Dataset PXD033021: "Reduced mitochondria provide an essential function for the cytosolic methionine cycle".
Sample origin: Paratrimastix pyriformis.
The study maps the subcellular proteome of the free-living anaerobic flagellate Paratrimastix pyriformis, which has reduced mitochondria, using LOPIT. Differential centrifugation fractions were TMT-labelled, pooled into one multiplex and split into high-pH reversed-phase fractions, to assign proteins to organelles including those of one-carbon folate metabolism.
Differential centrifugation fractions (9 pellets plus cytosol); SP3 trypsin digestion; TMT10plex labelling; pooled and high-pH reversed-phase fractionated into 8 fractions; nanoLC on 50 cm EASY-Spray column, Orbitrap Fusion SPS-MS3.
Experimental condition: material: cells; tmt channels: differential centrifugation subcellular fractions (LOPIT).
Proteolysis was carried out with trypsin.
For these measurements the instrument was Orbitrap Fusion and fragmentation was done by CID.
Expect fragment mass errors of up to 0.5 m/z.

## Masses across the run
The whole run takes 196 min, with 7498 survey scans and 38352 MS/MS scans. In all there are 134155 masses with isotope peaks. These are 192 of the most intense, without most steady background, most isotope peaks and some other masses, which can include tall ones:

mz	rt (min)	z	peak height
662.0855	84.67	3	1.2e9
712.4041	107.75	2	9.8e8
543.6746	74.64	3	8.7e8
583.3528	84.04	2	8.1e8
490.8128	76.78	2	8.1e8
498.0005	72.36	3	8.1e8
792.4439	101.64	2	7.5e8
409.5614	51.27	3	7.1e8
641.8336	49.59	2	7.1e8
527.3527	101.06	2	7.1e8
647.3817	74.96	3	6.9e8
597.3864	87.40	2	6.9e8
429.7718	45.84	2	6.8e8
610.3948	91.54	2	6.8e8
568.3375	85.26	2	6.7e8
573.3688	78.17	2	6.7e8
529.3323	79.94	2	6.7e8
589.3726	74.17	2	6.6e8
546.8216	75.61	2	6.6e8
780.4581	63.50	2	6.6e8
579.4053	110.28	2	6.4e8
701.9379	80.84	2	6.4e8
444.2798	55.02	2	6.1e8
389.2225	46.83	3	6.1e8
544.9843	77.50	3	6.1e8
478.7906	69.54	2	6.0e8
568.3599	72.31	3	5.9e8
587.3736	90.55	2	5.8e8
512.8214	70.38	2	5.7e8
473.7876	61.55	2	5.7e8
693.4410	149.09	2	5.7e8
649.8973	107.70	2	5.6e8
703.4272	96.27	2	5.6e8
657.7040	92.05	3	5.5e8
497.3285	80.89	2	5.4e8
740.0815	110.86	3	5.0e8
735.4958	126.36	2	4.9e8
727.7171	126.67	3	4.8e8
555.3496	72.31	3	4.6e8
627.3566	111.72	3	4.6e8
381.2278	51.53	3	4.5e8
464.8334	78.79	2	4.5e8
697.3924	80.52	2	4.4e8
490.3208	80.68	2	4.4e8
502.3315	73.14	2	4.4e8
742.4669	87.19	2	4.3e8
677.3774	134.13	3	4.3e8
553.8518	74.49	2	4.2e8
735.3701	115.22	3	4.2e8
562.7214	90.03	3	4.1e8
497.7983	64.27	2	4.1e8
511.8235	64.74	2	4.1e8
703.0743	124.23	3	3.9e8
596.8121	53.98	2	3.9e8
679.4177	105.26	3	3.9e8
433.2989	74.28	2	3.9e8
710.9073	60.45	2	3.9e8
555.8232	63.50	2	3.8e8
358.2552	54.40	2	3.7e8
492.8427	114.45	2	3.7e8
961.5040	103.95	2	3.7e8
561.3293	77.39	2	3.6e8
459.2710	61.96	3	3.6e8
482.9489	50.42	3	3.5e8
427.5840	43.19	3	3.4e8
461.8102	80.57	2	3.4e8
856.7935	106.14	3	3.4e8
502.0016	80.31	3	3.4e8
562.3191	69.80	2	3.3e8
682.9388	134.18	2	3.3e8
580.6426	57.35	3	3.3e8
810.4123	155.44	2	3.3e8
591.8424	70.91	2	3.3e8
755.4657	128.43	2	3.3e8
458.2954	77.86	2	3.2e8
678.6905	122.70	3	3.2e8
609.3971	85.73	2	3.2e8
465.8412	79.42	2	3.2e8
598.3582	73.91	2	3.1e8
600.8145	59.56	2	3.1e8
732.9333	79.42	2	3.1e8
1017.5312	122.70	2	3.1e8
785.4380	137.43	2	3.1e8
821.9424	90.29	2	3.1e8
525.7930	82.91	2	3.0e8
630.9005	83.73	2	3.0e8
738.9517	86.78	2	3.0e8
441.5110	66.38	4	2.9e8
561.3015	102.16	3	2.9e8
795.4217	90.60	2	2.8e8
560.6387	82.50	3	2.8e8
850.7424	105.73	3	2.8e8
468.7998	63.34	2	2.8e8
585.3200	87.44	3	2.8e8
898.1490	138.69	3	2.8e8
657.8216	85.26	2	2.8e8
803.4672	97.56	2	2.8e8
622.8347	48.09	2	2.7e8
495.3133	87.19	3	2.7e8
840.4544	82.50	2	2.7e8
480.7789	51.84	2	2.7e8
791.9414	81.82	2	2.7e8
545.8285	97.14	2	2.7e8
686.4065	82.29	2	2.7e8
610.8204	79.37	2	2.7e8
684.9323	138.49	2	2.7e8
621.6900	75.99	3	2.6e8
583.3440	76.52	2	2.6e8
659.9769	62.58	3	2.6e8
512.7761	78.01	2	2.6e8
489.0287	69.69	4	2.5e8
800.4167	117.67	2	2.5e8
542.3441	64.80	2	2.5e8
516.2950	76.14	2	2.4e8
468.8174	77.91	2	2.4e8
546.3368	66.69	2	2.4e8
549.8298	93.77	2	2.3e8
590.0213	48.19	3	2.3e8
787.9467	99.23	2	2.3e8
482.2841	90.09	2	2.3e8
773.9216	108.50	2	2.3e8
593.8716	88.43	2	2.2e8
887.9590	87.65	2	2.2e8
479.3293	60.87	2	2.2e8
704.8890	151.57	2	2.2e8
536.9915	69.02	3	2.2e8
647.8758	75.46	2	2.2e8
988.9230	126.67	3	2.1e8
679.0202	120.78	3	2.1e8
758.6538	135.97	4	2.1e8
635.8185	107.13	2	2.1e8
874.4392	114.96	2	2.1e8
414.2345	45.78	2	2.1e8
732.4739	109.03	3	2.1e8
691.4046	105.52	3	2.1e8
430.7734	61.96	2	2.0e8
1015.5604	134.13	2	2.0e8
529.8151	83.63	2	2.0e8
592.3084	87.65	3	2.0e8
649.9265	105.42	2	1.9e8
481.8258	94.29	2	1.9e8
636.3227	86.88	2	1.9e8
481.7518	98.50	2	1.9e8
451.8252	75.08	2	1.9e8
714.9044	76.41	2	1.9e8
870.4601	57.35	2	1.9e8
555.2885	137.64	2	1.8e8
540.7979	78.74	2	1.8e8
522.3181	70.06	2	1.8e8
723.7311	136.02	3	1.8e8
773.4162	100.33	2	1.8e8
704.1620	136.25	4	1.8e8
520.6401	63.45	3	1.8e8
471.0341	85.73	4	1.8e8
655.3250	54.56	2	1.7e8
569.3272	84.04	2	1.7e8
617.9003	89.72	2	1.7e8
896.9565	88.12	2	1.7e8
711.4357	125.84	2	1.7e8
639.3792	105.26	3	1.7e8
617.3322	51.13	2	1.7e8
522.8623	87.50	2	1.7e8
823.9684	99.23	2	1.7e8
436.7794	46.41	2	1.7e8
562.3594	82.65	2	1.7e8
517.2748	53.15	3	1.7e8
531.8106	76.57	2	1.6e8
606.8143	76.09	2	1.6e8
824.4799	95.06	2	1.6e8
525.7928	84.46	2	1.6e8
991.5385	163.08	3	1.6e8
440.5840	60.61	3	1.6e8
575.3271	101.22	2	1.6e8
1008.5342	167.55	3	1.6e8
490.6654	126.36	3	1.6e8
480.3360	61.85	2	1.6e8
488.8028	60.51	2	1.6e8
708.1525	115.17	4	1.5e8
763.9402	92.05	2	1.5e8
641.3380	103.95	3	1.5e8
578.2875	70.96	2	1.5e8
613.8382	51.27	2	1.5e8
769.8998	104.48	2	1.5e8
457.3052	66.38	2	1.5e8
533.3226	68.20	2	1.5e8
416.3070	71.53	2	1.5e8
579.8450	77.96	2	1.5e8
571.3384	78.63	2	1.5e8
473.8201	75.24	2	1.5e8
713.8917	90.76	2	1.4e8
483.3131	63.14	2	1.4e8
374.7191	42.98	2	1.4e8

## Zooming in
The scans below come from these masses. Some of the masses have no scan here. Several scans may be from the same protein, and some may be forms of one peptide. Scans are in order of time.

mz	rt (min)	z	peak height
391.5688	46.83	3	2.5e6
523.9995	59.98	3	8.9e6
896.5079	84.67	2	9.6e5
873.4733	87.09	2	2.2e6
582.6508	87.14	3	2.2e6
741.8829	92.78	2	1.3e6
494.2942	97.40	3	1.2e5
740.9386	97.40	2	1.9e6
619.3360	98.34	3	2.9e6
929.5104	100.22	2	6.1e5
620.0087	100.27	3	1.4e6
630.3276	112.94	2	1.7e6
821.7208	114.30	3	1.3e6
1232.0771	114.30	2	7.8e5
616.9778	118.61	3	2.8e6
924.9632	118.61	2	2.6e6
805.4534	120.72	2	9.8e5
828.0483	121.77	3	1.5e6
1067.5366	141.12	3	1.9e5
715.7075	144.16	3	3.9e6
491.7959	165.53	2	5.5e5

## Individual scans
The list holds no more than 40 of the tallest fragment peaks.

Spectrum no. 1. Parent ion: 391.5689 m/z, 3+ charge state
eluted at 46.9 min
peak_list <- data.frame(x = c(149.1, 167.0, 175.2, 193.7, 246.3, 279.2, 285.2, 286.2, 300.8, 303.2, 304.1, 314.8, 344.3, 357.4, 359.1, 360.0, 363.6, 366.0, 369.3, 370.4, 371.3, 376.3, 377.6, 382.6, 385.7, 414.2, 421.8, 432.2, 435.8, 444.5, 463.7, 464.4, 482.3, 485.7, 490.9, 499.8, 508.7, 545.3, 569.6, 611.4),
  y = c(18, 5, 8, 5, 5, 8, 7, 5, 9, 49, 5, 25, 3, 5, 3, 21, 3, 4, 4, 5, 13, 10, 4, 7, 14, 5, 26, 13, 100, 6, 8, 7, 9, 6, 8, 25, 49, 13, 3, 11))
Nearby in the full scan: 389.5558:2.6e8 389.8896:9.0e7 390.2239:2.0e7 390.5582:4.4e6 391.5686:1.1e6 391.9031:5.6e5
Possible peptides:
  (tmt)-RLELEQR	probable
Source protein: Uncharacterized protein (PAPYR_3203, A0ABQ8UN09)
Peak annotations:
m/z 435.8: b5++
m/z 303.2: y2+
m/z 314.8: b3++
m/z 499.8: b6++
m/z 432.2: y3+
m/z 545.3: y4+
m/z 371.3: b4++
m/z 611.4: b3-NH3+
m/z 482.3: b2-NH3+
m/z 490.9: b6-H2O++
m/z 175.2: y1+
m/z 285.2: y2-H2O+
m/z 414.2: y3-H2O+
m/z 193.7: b1++

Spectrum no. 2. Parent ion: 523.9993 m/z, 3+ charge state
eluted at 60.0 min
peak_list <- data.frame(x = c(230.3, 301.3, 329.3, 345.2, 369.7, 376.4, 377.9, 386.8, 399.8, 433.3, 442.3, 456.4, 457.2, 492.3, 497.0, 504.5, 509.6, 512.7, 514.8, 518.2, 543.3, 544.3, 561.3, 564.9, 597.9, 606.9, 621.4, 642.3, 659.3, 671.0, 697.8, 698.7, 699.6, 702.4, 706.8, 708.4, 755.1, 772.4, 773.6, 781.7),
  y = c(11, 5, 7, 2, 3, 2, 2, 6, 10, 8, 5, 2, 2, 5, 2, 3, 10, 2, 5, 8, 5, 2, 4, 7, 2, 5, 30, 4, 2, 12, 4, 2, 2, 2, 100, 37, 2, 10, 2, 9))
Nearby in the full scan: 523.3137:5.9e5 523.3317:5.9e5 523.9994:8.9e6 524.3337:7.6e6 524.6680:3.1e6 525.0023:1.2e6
Possible peptides:
  (tmt)-VITVRPNQGK(tmt)	confident
Source protein: Dolichyl-phosphate beta-glucosyltransferase (PAPYR_7761, A0ABQ8UEY8)
Peak annotations:
m/z 621.4: y9++
m/z 772.4: y5+
m/z 399.8: b5++
m/z 433.3: y2+
m/z 518.2: prec-H2O+++
m/z 564.9: y8++
m/z 329.3: b1+
m/z 386.8: y5++
m/z 442.3: b2+
m/z 301.3: a1+
m/z 561.3: y3+
m/z 642.3: b4+
m/z 376.4: y1+
m/z 773.6: y5+ iso1

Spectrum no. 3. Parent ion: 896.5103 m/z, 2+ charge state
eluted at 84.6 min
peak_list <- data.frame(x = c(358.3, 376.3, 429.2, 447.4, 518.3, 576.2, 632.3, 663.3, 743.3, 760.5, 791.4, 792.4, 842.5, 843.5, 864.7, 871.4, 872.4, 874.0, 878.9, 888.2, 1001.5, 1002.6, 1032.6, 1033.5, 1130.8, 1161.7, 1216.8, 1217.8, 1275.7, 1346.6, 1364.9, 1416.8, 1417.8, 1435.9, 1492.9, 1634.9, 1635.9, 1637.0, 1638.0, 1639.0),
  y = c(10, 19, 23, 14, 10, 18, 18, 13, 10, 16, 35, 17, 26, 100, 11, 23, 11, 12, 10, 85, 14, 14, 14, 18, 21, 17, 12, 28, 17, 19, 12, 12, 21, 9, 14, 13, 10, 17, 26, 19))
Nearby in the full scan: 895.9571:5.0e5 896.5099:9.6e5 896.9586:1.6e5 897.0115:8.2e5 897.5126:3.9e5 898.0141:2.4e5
Possible peptides:
  (tmt)-AGAFSQLQQNAAK(tmt)	confident
Source protein: signal-recognition-particle GTPase (PAPYR_2106, A0ABQ8UQT5)
Peak annotations:
m/z 791.4: b6+
m/z 871.4: y6-NH3+
m/z 429.2: b3+
m/z 1417.8: y11-NH3+
m/z 1346.6: y10-NH3+
m/z 376.3: y1+
m/z 576.2: b4+
m/z 632.3: y4+
m/z 792.4: b6+ iso1
m/z 760.5: y5+
m/z 447.4: y2+
m/z 1001.5: y7+
m/z 1032.6: b8+
m/z 663.3: b5+
m/z 1216.8: y9+
m/z 1416.8: b12+
m/z 872.4: y6-NH3+ iso1
m/z 743.3: y5-NH3+
m/z 518.3: y3+
m/z 358.3: b2+ or y1-H2O+

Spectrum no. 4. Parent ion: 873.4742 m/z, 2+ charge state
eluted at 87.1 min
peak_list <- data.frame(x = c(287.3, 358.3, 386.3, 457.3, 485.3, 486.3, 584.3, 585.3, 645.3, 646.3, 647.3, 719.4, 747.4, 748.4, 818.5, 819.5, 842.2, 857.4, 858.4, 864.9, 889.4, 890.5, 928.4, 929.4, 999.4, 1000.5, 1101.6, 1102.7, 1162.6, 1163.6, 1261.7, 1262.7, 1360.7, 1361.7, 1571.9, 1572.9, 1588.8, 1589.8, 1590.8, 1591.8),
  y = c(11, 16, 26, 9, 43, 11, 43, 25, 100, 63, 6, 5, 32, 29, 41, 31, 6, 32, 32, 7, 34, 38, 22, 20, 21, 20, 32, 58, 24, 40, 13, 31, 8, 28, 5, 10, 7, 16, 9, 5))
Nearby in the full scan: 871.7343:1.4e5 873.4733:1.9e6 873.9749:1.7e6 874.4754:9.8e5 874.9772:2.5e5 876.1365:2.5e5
Possible peptides:
  (tmt)-GVVVYAAPDGGGVAER	confident
Source protein: Phosphatidylinositol-4-phosphate 5-kinase (PAPYR_4355, A0ABQ8UMC9)
Peak annotations:
m/z 645.3: y7+
m/z 584.3: b4+
m/z 485.3: b3+
m/z 818.5: b6+
m/z 889.4: b7+
m/z 747.4: b5+
m/z 1101.6: b9+
m/z 857.4: y9+
m/z 386.3: b2+
m/z 1162.6: y12+
m/z 928.4: y10+
m/z 999.4: y11+
m/z 358.3: a2+
m/z 1261.7: y13+
m/z 486.3: b3+ iso1
m/z 287.3: b1+
m/z 457.3: a3+
m/z 1360.7: y14+
m/z 719.4: a5+
m/z 1571.9: b15+

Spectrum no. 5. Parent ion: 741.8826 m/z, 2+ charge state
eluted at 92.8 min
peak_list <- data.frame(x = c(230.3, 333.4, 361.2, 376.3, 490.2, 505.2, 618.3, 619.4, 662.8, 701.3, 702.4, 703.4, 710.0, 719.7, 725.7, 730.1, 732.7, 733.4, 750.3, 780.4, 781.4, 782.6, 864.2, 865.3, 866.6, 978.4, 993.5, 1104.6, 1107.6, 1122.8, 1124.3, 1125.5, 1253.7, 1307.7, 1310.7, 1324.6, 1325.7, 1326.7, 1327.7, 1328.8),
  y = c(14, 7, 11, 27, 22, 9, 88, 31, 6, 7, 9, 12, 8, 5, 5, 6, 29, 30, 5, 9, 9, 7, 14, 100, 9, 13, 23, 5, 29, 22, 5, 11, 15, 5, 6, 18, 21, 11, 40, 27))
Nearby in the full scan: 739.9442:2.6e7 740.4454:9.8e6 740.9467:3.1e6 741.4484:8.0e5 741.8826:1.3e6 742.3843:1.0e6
Possible peptides:
  (tmt)-MEEMDLEK(tmt)	confident
Source protein: signal-recognition-particle GTPase (PAPYR_2106, A0ABQ8UQT5)
Peak annotations:
m/z 865.3: b5+
m/z 618.3: y3+
m/z 733.4: y4+
m/z 1107.6: b7+
m/z 732.7: prec-H2O++
m/z 376.3: y1+
m/z 993.5: y6+
m/z 1122.8: y7+
m/z 490.2: b2+
m/z 864.2: y5+
m/z 978.4: b6+
m/z 361.2: b1+
m/z 505.2: y2+
m/z 333.4: a1+
m/z 1104.6: y7-H2O+
m/z 750.3: b4+

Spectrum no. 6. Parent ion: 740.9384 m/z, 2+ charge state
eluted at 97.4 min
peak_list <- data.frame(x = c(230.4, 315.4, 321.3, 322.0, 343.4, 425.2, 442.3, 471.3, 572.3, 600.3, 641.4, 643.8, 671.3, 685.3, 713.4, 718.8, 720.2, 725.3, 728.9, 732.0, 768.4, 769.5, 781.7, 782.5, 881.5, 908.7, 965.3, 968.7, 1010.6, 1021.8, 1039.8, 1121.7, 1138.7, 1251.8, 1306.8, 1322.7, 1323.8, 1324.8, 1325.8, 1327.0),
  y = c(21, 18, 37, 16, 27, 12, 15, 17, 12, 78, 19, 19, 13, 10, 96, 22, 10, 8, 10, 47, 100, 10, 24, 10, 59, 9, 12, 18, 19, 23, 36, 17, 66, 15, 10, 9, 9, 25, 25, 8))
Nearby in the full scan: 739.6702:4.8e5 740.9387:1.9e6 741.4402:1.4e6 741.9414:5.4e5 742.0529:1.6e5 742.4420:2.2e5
Possible peptides:
  (tmt)-IQELPGTAPLGR	confident
Source protein: Condensation domain-containing protein (PAPYR_10476, A0ABQ8U7P5)
Peak annotations:
m/z 768.4: y8+
m/z 713.4: b4+
m/z 600.3: b3+
m/z 1138.7: y11+
m/z 881.5: y9+
m/z 732.0: prec-H2O++
m/z 1039.8: b8+
m/z 343.4: b1+
m/z 1010.6: y10+
m/z 968.7: b7+
m/z 315.4: a1+
m/z 471.3: b2+
m/z 1121.7: y11-NH3+
m/z 442.3: y4+
m/z 671.3: y7+
m/z 572.3: a3+
m/z 425.2: y4-NH3+
m/z 769.5: y8+ iso1
m/z 1306.8: b11+
m/z 685.3: a4+

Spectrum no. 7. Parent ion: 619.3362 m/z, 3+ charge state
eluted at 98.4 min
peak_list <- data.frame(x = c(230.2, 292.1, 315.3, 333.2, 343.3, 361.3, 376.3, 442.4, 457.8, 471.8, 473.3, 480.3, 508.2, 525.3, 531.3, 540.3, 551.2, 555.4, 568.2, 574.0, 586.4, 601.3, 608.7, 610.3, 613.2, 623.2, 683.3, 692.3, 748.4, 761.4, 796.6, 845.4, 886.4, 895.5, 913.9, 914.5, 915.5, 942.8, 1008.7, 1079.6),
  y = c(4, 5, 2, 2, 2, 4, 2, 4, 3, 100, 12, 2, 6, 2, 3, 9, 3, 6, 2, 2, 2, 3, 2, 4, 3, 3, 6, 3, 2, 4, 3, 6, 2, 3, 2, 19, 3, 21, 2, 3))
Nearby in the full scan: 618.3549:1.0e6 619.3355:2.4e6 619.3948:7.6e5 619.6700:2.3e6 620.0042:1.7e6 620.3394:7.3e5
Possible peptides:
  (tmt)-MFDPGHPPFQPK(tmt)	confident
Source protein: signal-recognition-particle GTPase (PAPYR_2106, A0ABQ8UQT5)
Peak annotations:
m/z 471.8: y6++
m/z 914.5: b6+
m/z 473.3: y2+
m/z 540.3: y7++
m/z 683.3: b10-H2O++
m/z 845.4: y5+
m/z 508.2: b2+
m/z 361.3: b1+
m/z 915.5: b6+ iso1
m/z 1079.6: y7+
m/z 623.2: b3+
m/z 601.3: y3+
m/z 457.8: b6++
m/z 333.2: a1+
m/z 748.4: y4+

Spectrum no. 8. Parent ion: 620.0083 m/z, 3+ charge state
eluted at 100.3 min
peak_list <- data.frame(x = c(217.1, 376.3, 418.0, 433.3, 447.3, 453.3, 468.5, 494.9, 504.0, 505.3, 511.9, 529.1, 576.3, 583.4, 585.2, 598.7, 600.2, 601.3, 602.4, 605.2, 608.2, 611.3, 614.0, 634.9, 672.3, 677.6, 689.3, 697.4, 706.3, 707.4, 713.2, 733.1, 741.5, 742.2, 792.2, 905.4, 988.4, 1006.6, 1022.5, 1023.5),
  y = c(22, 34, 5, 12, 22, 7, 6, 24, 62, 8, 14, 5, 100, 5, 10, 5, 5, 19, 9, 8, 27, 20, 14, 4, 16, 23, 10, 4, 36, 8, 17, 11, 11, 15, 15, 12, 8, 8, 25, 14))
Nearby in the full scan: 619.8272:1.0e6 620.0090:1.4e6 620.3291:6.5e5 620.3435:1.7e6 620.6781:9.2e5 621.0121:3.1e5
Possible peptides:
  (tmt)-ADGYGVLTYANGAK(tmt)	confident
Source protein: Phosphatidylinositol-4-phosphate 5-kinase (PAPYR_4355, A0ABQ8UMC9)
Peak annotations:
m/z 576.3: b9-H2O++
m/z 504.0: b8++ or y3+
m/z 706.3: b12++
m/z 376.3: y1+
m/z 608.2: a4+
m/z 494.9: b8-H2O++
m/z 677.6: b11++
m/z 447.3: y2+
m/z 601.3: y4-NH3+
m/z 672.3: y5-NH3+
m/z 792.2: b6+
m/z 742.2: b13++
m/z 614.0: prec-H2O+++
m/z 905.4: b7+
m/z 585.2: b9++
m/z 689.3: y5+
m/z 602.4: y4-NH3+ iso1
m/z 1006.6: b8+
m/z 988.4: b8-H2O+
m/z 453.3: b7++
m/z 583.4: y9++
m/z 600.2: y4-H2O+
m/z 697.4: b12-H2O++

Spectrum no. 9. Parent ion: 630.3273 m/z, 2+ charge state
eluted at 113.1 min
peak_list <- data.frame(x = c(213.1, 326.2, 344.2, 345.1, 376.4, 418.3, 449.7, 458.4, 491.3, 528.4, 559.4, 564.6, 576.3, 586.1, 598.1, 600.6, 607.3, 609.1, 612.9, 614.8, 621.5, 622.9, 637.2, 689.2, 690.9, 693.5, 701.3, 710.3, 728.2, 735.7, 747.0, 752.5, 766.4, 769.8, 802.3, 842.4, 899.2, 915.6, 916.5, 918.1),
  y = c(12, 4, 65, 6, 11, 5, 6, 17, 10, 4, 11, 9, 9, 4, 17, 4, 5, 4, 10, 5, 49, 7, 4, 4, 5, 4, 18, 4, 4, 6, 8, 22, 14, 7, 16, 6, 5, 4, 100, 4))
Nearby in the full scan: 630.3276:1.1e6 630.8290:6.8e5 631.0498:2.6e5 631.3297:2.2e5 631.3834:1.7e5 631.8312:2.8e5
Possible peptides:
  (tmt)-TSPWTNPDL	confident
Source protein: Phosphatidylinositol-4-phosphate 5-kinase (PAPYR_4355, A0ABQ8UMC9)
Peak annotations:
m/z 916.5: b6+
m/z 344.2: y3+
m/z 621.5: prec-H2O++
m/z 701.3: b4+
m/z 458.4: y4+
m/z 802.3: b5+
m/z 559.4: y5+
m/z 842.4: y7+
m/z 418.3: b2+
m/z 728.2: y6-NH3+
m/z 326.2: y3-H2O+

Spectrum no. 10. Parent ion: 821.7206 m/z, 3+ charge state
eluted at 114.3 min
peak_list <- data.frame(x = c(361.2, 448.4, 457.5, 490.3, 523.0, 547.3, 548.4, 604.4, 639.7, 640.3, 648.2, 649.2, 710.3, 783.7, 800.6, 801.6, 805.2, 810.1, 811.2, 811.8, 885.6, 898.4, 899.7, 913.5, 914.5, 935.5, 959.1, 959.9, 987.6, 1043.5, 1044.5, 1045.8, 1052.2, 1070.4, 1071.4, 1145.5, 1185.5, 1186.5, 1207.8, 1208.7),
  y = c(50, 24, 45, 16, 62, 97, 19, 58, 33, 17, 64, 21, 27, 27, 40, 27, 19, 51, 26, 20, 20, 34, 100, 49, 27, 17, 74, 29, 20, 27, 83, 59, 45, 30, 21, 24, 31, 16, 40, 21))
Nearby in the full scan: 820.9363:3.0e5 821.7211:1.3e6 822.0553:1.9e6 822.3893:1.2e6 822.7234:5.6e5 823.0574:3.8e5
Possible peptides:
  (tmt)-INGQGTLMYADGDSYTGEWR	confident
Source protein: Phosphatidylinositol-4-phosphate 5-kinase (PAPYR_4355, A0ABQ8UMC9)
Peak annotations:
m/z 547.3: y4+
m/z 1044.5: b8+
m/z 959.1: b16++
m/z 648.2: y5+
m/z 361.2: y2+
m/z 913.5: b7+
m/z 1052.2: b18++
m/z 457.5: b2+ or b7++
m/z 1207.8: b9+
m/z 800.6: b6+
m/z 898.4: y7+
m/z 639.7: b10++
m/z 1185.5: y10+
m/z 1070.4: y9+
m/z 783.7: b13++
m/z 914.5: b7+ iso1
m/z 710.3: y12++
m/z 801.6: b6+ iso1
m/z 1208.7: b9+ iso1
m/z 649.2: y5+ iso1
m/z 1071.4: y9+ iso1
m/z 987.6: b17++
m/z 548.4: y4+ iso1
m/z 1186.5: y10+ iso1
m/z 490.3: y3+

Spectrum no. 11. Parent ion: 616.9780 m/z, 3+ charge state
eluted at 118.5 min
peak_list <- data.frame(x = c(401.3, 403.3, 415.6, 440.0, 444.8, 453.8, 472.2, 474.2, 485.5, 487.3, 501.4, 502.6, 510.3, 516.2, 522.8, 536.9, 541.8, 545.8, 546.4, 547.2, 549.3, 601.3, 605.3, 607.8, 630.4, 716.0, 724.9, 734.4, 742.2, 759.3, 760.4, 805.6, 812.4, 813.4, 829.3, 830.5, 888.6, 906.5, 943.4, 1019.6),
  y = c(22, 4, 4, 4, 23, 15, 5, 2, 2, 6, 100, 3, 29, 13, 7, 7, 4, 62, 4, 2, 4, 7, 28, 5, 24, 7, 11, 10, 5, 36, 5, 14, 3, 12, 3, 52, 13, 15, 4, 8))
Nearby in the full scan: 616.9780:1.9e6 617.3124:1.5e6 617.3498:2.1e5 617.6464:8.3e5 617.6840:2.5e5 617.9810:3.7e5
Possible peptides:
  (tmt)-DEFLATLAENDPER	confident
Source protein: Hydrogenase-like Nar1 protein (PAPYR_8084, A0ABQ8UGR6)
Peak annotations:
m/z 501.4: b7-H2O++
m/z 545.8: b8++
m/z 830.5: y7+
m/z 759.3: y6+
m/z 510.3: b7++
m/z 630.4: y5+
m/z 401.3: y3+
m/z 906.5: b6+
m/z 453.8: b6++
m/z 805.6: b5+
m/z 888.6: b6-H2O+
m/z 516.2: y4+
m/z 813.4: y7-NH3+
m/z 724.9: b11++
m/z 734.4: b4+
m/z 1019.6: b7+
m/z 601.3: b9-H2O++
m/z 716.0: b11-H2O++
m/z 536.9: b8-H2O++
m/z 522.8: y9++
m/z 742.2: y6-NH3+
m/z 472.2: y8++
m/z 760.4: y6+ iso1
m/z 943.4: y8+
m/z 812.4: y7-H2O+
m/z 474.2: b2+

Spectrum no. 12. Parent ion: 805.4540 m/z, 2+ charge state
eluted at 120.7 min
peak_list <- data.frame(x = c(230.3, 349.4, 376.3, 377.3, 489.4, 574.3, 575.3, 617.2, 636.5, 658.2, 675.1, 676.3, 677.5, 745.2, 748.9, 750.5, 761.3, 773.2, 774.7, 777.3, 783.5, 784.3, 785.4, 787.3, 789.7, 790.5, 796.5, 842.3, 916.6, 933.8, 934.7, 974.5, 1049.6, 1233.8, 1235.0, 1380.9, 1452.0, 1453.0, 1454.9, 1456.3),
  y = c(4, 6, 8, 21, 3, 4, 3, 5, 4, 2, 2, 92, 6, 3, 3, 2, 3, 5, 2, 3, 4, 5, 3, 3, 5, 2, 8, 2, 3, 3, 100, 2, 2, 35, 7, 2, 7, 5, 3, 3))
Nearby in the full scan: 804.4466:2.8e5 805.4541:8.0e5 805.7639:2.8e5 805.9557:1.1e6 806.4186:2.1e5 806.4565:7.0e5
Possible peptides:
  (tmt)-FPSDPSNFLK(tmt)	confident
Source protein: Uncharacterized protein (PAPYR_3203, A0ABQ8UN09)
Peak annotations:
m/z 934.7: y6+
m/z 676.3: b4+
m/z 1233.8: y9+
m/z 377.3: b1+
m/z 376.3: y1+
m/z 796.5: prec-H2O++
m/z 1235.0: y9+ iso1
m/z 349.4: a1+
m/z 677.5: b4+ iso1
m/z 636.5: y3+
m/z 489.4: y2+
m/z 916.6: y6-H2O+
m/z 1049.6: y7+
m/z 974.5: b7+
m/z 842.3: b6-H2O+
m/z 658.2: b4-H2O+
m/z 750.5: y4+

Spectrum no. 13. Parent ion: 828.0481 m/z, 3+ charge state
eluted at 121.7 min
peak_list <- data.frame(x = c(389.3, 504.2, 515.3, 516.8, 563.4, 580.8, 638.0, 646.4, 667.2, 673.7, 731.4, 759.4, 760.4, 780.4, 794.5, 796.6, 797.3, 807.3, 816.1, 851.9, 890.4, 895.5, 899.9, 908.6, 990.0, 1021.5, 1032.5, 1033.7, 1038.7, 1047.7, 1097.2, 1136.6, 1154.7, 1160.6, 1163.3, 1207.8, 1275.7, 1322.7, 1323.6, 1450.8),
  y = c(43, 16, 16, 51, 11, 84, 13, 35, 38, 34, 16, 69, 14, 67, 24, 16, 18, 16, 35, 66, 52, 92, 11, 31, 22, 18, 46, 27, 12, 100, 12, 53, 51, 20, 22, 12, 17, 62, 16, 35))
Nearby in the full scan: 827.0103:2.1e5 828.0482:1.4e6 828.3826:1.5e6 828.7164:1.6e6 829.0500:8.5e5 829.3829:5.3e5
Possible peptides:
  (tmt)-GEVMLMMDADGAHDIYDVDR	confident
Source protein: Dolichyl-phosphate beta-glucosyltransferase (PAPYR_7761, A0ABQ8UEY8)
Peak annotations:
m/z 1047.7: b17++
m/z 895.5: y7+
m/z 580.8: y10++
m/z 759.4: b5+
m/z 780.4: y6+
m/z 851.9: b14++
m/z 1322.7: b10+
m/z 1136.6: b8+
m/z 890.4: b6+
m/z 1154.7: b19++
m/z 516.8: y8++
m/z 1032.5: y8+
m/z 389.3: y3+
m/z 667.2: y5+
m/z 646.4: b4+
m/z 1450.8: b12+
m/z 673.7: y12++
m/z 908.6: b15++
m/z 1033.7: y8+ iso1
m/z 794.5: b13++
m/z 990.0: b16++
m/z 1160.6: y10+
m/z 1021.5: b7+
m/z 797.3: y14++
m/z 1275.7: y11+
m/z 731.4: y13++ or a5+
m/z 504.2: y4+
m/z 515.3: b3+
m/z 1323.6: b10+ iso1
m/z 760.4: b5+ iso1
m/z 1038.7: b17-H2O++
m/z 1097.2: b18++
m/z 1207.8: b9+

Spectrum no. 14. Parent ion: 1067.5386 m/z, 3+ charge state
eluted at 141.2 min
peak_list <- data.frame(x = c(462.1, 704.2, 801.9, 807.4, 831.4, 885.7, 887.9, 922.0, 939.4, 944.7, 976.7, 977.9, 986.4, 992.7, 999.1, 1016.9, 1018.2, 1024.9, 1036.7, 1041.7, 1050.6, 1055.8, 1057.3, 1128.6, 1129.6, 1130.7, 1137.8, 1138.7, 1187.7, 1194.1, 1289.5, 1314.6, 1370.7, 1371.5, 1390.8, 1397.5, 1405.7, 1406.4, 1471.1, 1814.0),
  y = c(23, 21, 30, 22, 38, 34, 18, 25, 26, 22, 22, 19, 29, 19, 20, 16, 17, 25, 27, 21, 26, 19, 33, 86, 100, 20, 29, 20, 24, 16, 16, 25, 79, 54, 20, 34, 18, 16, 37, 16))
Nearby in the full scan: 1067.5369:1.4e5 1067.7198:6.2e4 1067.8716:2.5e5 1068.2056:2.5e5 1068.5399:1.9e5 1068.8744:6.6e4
Possible peptides:
  (tmt)-SEDPNLTAAPVDC(cam)VLTTNEIQQLAESR	probable
Source protein: Hydrogenase-like Nar1 protein (PAPYR_8084, A0ABQ8UGR6)
Peak annotations:
m/z 1128.6: b9+
m/z 831.4: y7+
m/z 885.7: b6+
m/z 1057.3: b8+
m/z 801.9: y14++
m/z 986.4: b7+
m/z 939.4: y16++
m/z 1187.7: y10+
m/z 462.1: y4+
m/z 944.7: y8+
m/z 1405.7: b24++

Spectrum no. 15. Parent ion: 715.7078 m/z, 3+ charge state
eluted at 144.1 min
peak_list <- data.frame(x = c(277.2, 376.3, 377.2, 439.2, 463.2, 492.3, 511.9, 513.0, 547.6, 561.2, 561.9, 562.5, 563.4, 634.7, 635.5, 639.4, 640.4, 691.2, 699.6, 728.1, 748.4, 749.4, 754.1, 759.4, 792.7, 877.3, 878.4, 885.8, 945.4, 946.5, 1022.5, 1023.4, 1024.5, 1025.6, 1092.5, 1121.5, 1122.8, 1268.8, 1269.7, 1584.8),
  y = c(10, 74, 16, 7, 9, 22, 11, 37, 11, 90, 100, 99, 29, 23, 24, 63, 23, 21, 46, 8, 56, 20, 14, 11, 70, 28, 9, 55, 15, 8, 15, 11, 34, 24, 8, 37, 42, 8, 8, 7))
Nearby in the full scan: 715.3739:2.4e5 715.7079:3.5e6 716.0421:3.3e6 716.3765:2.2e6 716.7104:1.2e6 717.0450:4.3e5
Possible peptides:
  (tmt)-YVFPN(deam)GNVFEGEWK(tmt)	likely
  (tmt)-YVFPNGN(deam)VFEGEWK(tmt)	unlikely
The doubt is over which residue is modified.
Source protein: Phosphatidylinositol-4-phosphate 5-kinase (PAPYR_4355, A0ABQ8UMC9)
Peak annotations under the best match:
m/z 562.5: y7++
m/z 561.2: b8++
m/z 376.3: y1+
m/z 792.7: b12++
m/z 639.4: b3+
m/z 748.4: y4+
m/z 885.8: b13++
m/z 699.6: b10++
m/z 513.0: y6++
m/z 1121.5: b8+
m/z 1024.5: y6+
m/z 877.3: y5+
m/z 1025.6: y6+ iso1
m/z 634.7: b9++
m/z 640.4: b3+ iso1
m/z 492.3: b2+
m/z 749.4: y4+ iso1
m/z 377.2: y1+ iso1
m/z 1022.5: b7+
m/z 754.1: y11++
m/z 511.9: b7++
m/z 1023.4: b7+ iso1
m/z 878.4: y5+ iso1
m/z 1268.8: b9+
m/z 1269.7: b9+ iso1
m/z 728.1: b11++
m/z 439.2: y5++

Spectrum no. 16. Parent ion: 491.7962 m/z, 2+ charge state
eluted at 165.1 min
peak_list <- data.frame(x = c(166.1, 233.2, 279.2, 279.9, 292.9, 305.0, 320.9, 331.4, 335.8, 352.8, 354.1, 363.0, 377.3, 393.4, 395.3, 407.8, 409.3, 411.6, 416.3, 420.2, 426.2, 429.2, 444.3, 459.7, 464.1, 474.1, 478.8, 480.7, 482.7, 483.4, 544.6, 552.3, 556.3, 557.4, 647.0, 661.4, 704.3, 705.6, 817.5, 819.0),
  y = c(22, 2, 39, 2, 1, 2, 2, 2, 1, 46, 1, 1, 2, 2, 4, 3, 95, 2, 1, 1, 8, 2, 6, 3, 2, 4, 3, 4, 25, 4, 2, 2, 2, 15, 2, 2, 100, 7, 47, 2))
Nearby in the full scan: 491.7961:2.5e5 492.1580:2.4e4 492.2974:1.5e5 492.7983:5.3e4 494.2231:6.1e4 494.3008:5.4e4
Possible peptides: no peptide assigned

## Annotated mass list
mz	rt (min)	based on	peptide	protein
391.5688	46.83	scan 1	(tmt)-RLELEQR	Uncharacterized protein (A0ABQ8UN09)
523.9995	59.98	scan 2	(tmt)-VITVRPNQGK(tmt)	Dolichyl-phosphate beta-glucosyltransferase (A0ABQ8UEY8)
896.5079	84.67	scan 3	(tmt)-AGAFSQLQQNAAK(tmt)	signal-recognition-particle GTPase (A0ABQ8UQT5)
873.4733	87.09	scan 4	(tmt)-GVVVYAAPDGGGVAER	Phosphatidylinositol-4-phosphate 5-kinase (A0ABQ8UMC9)
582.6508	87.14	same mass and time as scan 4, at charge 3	(tmt)-GVVVYAAPDGGGVAER	Phosphatidylinositol-4-phosphate 5-kinase (A0ABQ8UMC9)
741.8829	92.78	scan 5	(tmt)-MEEMDLEK(tmt)	signal-recognition-particle GTPase (A0ABQ8UQT5)
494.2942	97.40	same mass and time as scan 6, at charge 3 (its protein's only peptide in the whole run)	(tmt)-IQELPGTAPLGR	Condensation domain-containing protein (A0ABQ8U7P5) (rests on one peptide)
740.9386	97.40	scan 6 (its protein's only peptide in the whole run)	(tmt)-IQELPGTAPLGR	Condensation domain-containing protein (A0ABQ8U7P5) (rests on one peptide)
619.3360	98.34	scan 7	(tmt)-MFDPGHPPFQPK(tmt)	signal-recognition-particle GTPase (A0ABQ8UQT5)
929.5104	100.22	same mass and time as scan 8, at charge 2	(tmt)-ADGYGVLTYANGAK(tmt)	Phosphatidylinositol-4-phosphate 5-kinase (A0ABQ8UMC9)
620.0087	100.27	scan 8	(tmt)-ADGYGVLTYANGAK(tmt)	Phosphatidylinositol-4-phosphate 5-kinase (A0ABQ8UMC9)
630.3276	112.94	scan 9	(tmt)-TSPWTNPDL	Phosphatidylinositol-4-phosphate 5-kinase (A0ABQ8UMC9)
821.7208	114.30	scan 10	(tmt)-INGQGTLMYADGDSYTGEWR	Phosphatidylinositol-4-phosphate 5-kinase (A0ABQ8UMC9)
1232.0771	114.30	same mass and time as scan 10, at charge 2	(tmt)-INGQGTLMYADGDSYTGEWR	Phosphatidylinositol-4-phosphate 5-kinase (A0ABQ8UMC9)
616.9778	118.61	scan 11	(tmt)-DEFLATLAENDPER	Hydrogenase-like Nar1 protein (A0ABQ8UGR6)
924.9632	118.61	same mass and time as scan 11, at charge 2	(tmt)-DEFLATLAENDPER	Hydrogenase-like Nar1 protein (A0ABQ8UGR6)
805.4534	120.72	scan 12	(tmt)-FPSDPSNFLK(tmt)	Uncharacterized protein (A0ABQ8UN09)
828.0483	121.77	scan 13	(tmt)-GEVMLMMDADGAHDIYDVDR	Dolichyl-phosphate beta-glucosyltransferase (A0ABQ8UEY8)
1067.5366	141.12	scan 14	(tmt)-SEDPNLTAAPVDC(cam)VLTTNEIQQLAESR	Hydrogenase-like Nar1 protein (A0ABQ8UGR6)
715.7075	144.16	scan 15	(tmt)-YVFPN(deam)GNVFEGEWK(tmt) (site uncertain)	Phosphatidylinositol-4-phosphate 5-kinase (A0ABQ8UMC9)
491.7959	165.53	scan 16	unknown	-

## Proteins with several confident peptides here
- Scans 1 and 12: 2 peptides of Uncharacterized protein (PAPYR_3203, A0ABQ8UN09). These scans cover residues 547-553 and 763-772 of its 1014 residues.
- Scans 2 and 13: 2 peptides of Dolichyl-phosphate beta-glucosyltransferase (PAPYR_7761, A0ABQ8UEY8). These scans cover residues 533-542 and 555-574 of its 745 residues.
- Scans 3, 5 and 7: 3 peptides of signal-recognition-particle GTPase (PAPYR_2106, A0ABQ8UQT5). These scans cover residues 86-97, 142-154 and 305-312 of its 511 residues.
- Scans 4, 8, 9, 10 and 15: 5 peptides of Phosphatidylinositol-4-phosphate 5-kinase (PAPYR_4355, A0ABQ8UMC9). These scans cover residues 70-89, 120-135, 174-187, 260-273 and 339-347 of its 347 residues.
- Scans 11 and 14: 2 peptides of Hydrogenase-like Nar1 protein (PAPYR_8084, A0ABQ8UGR6). These scans cover residues 68-81 and 238-264 of its 461 residues.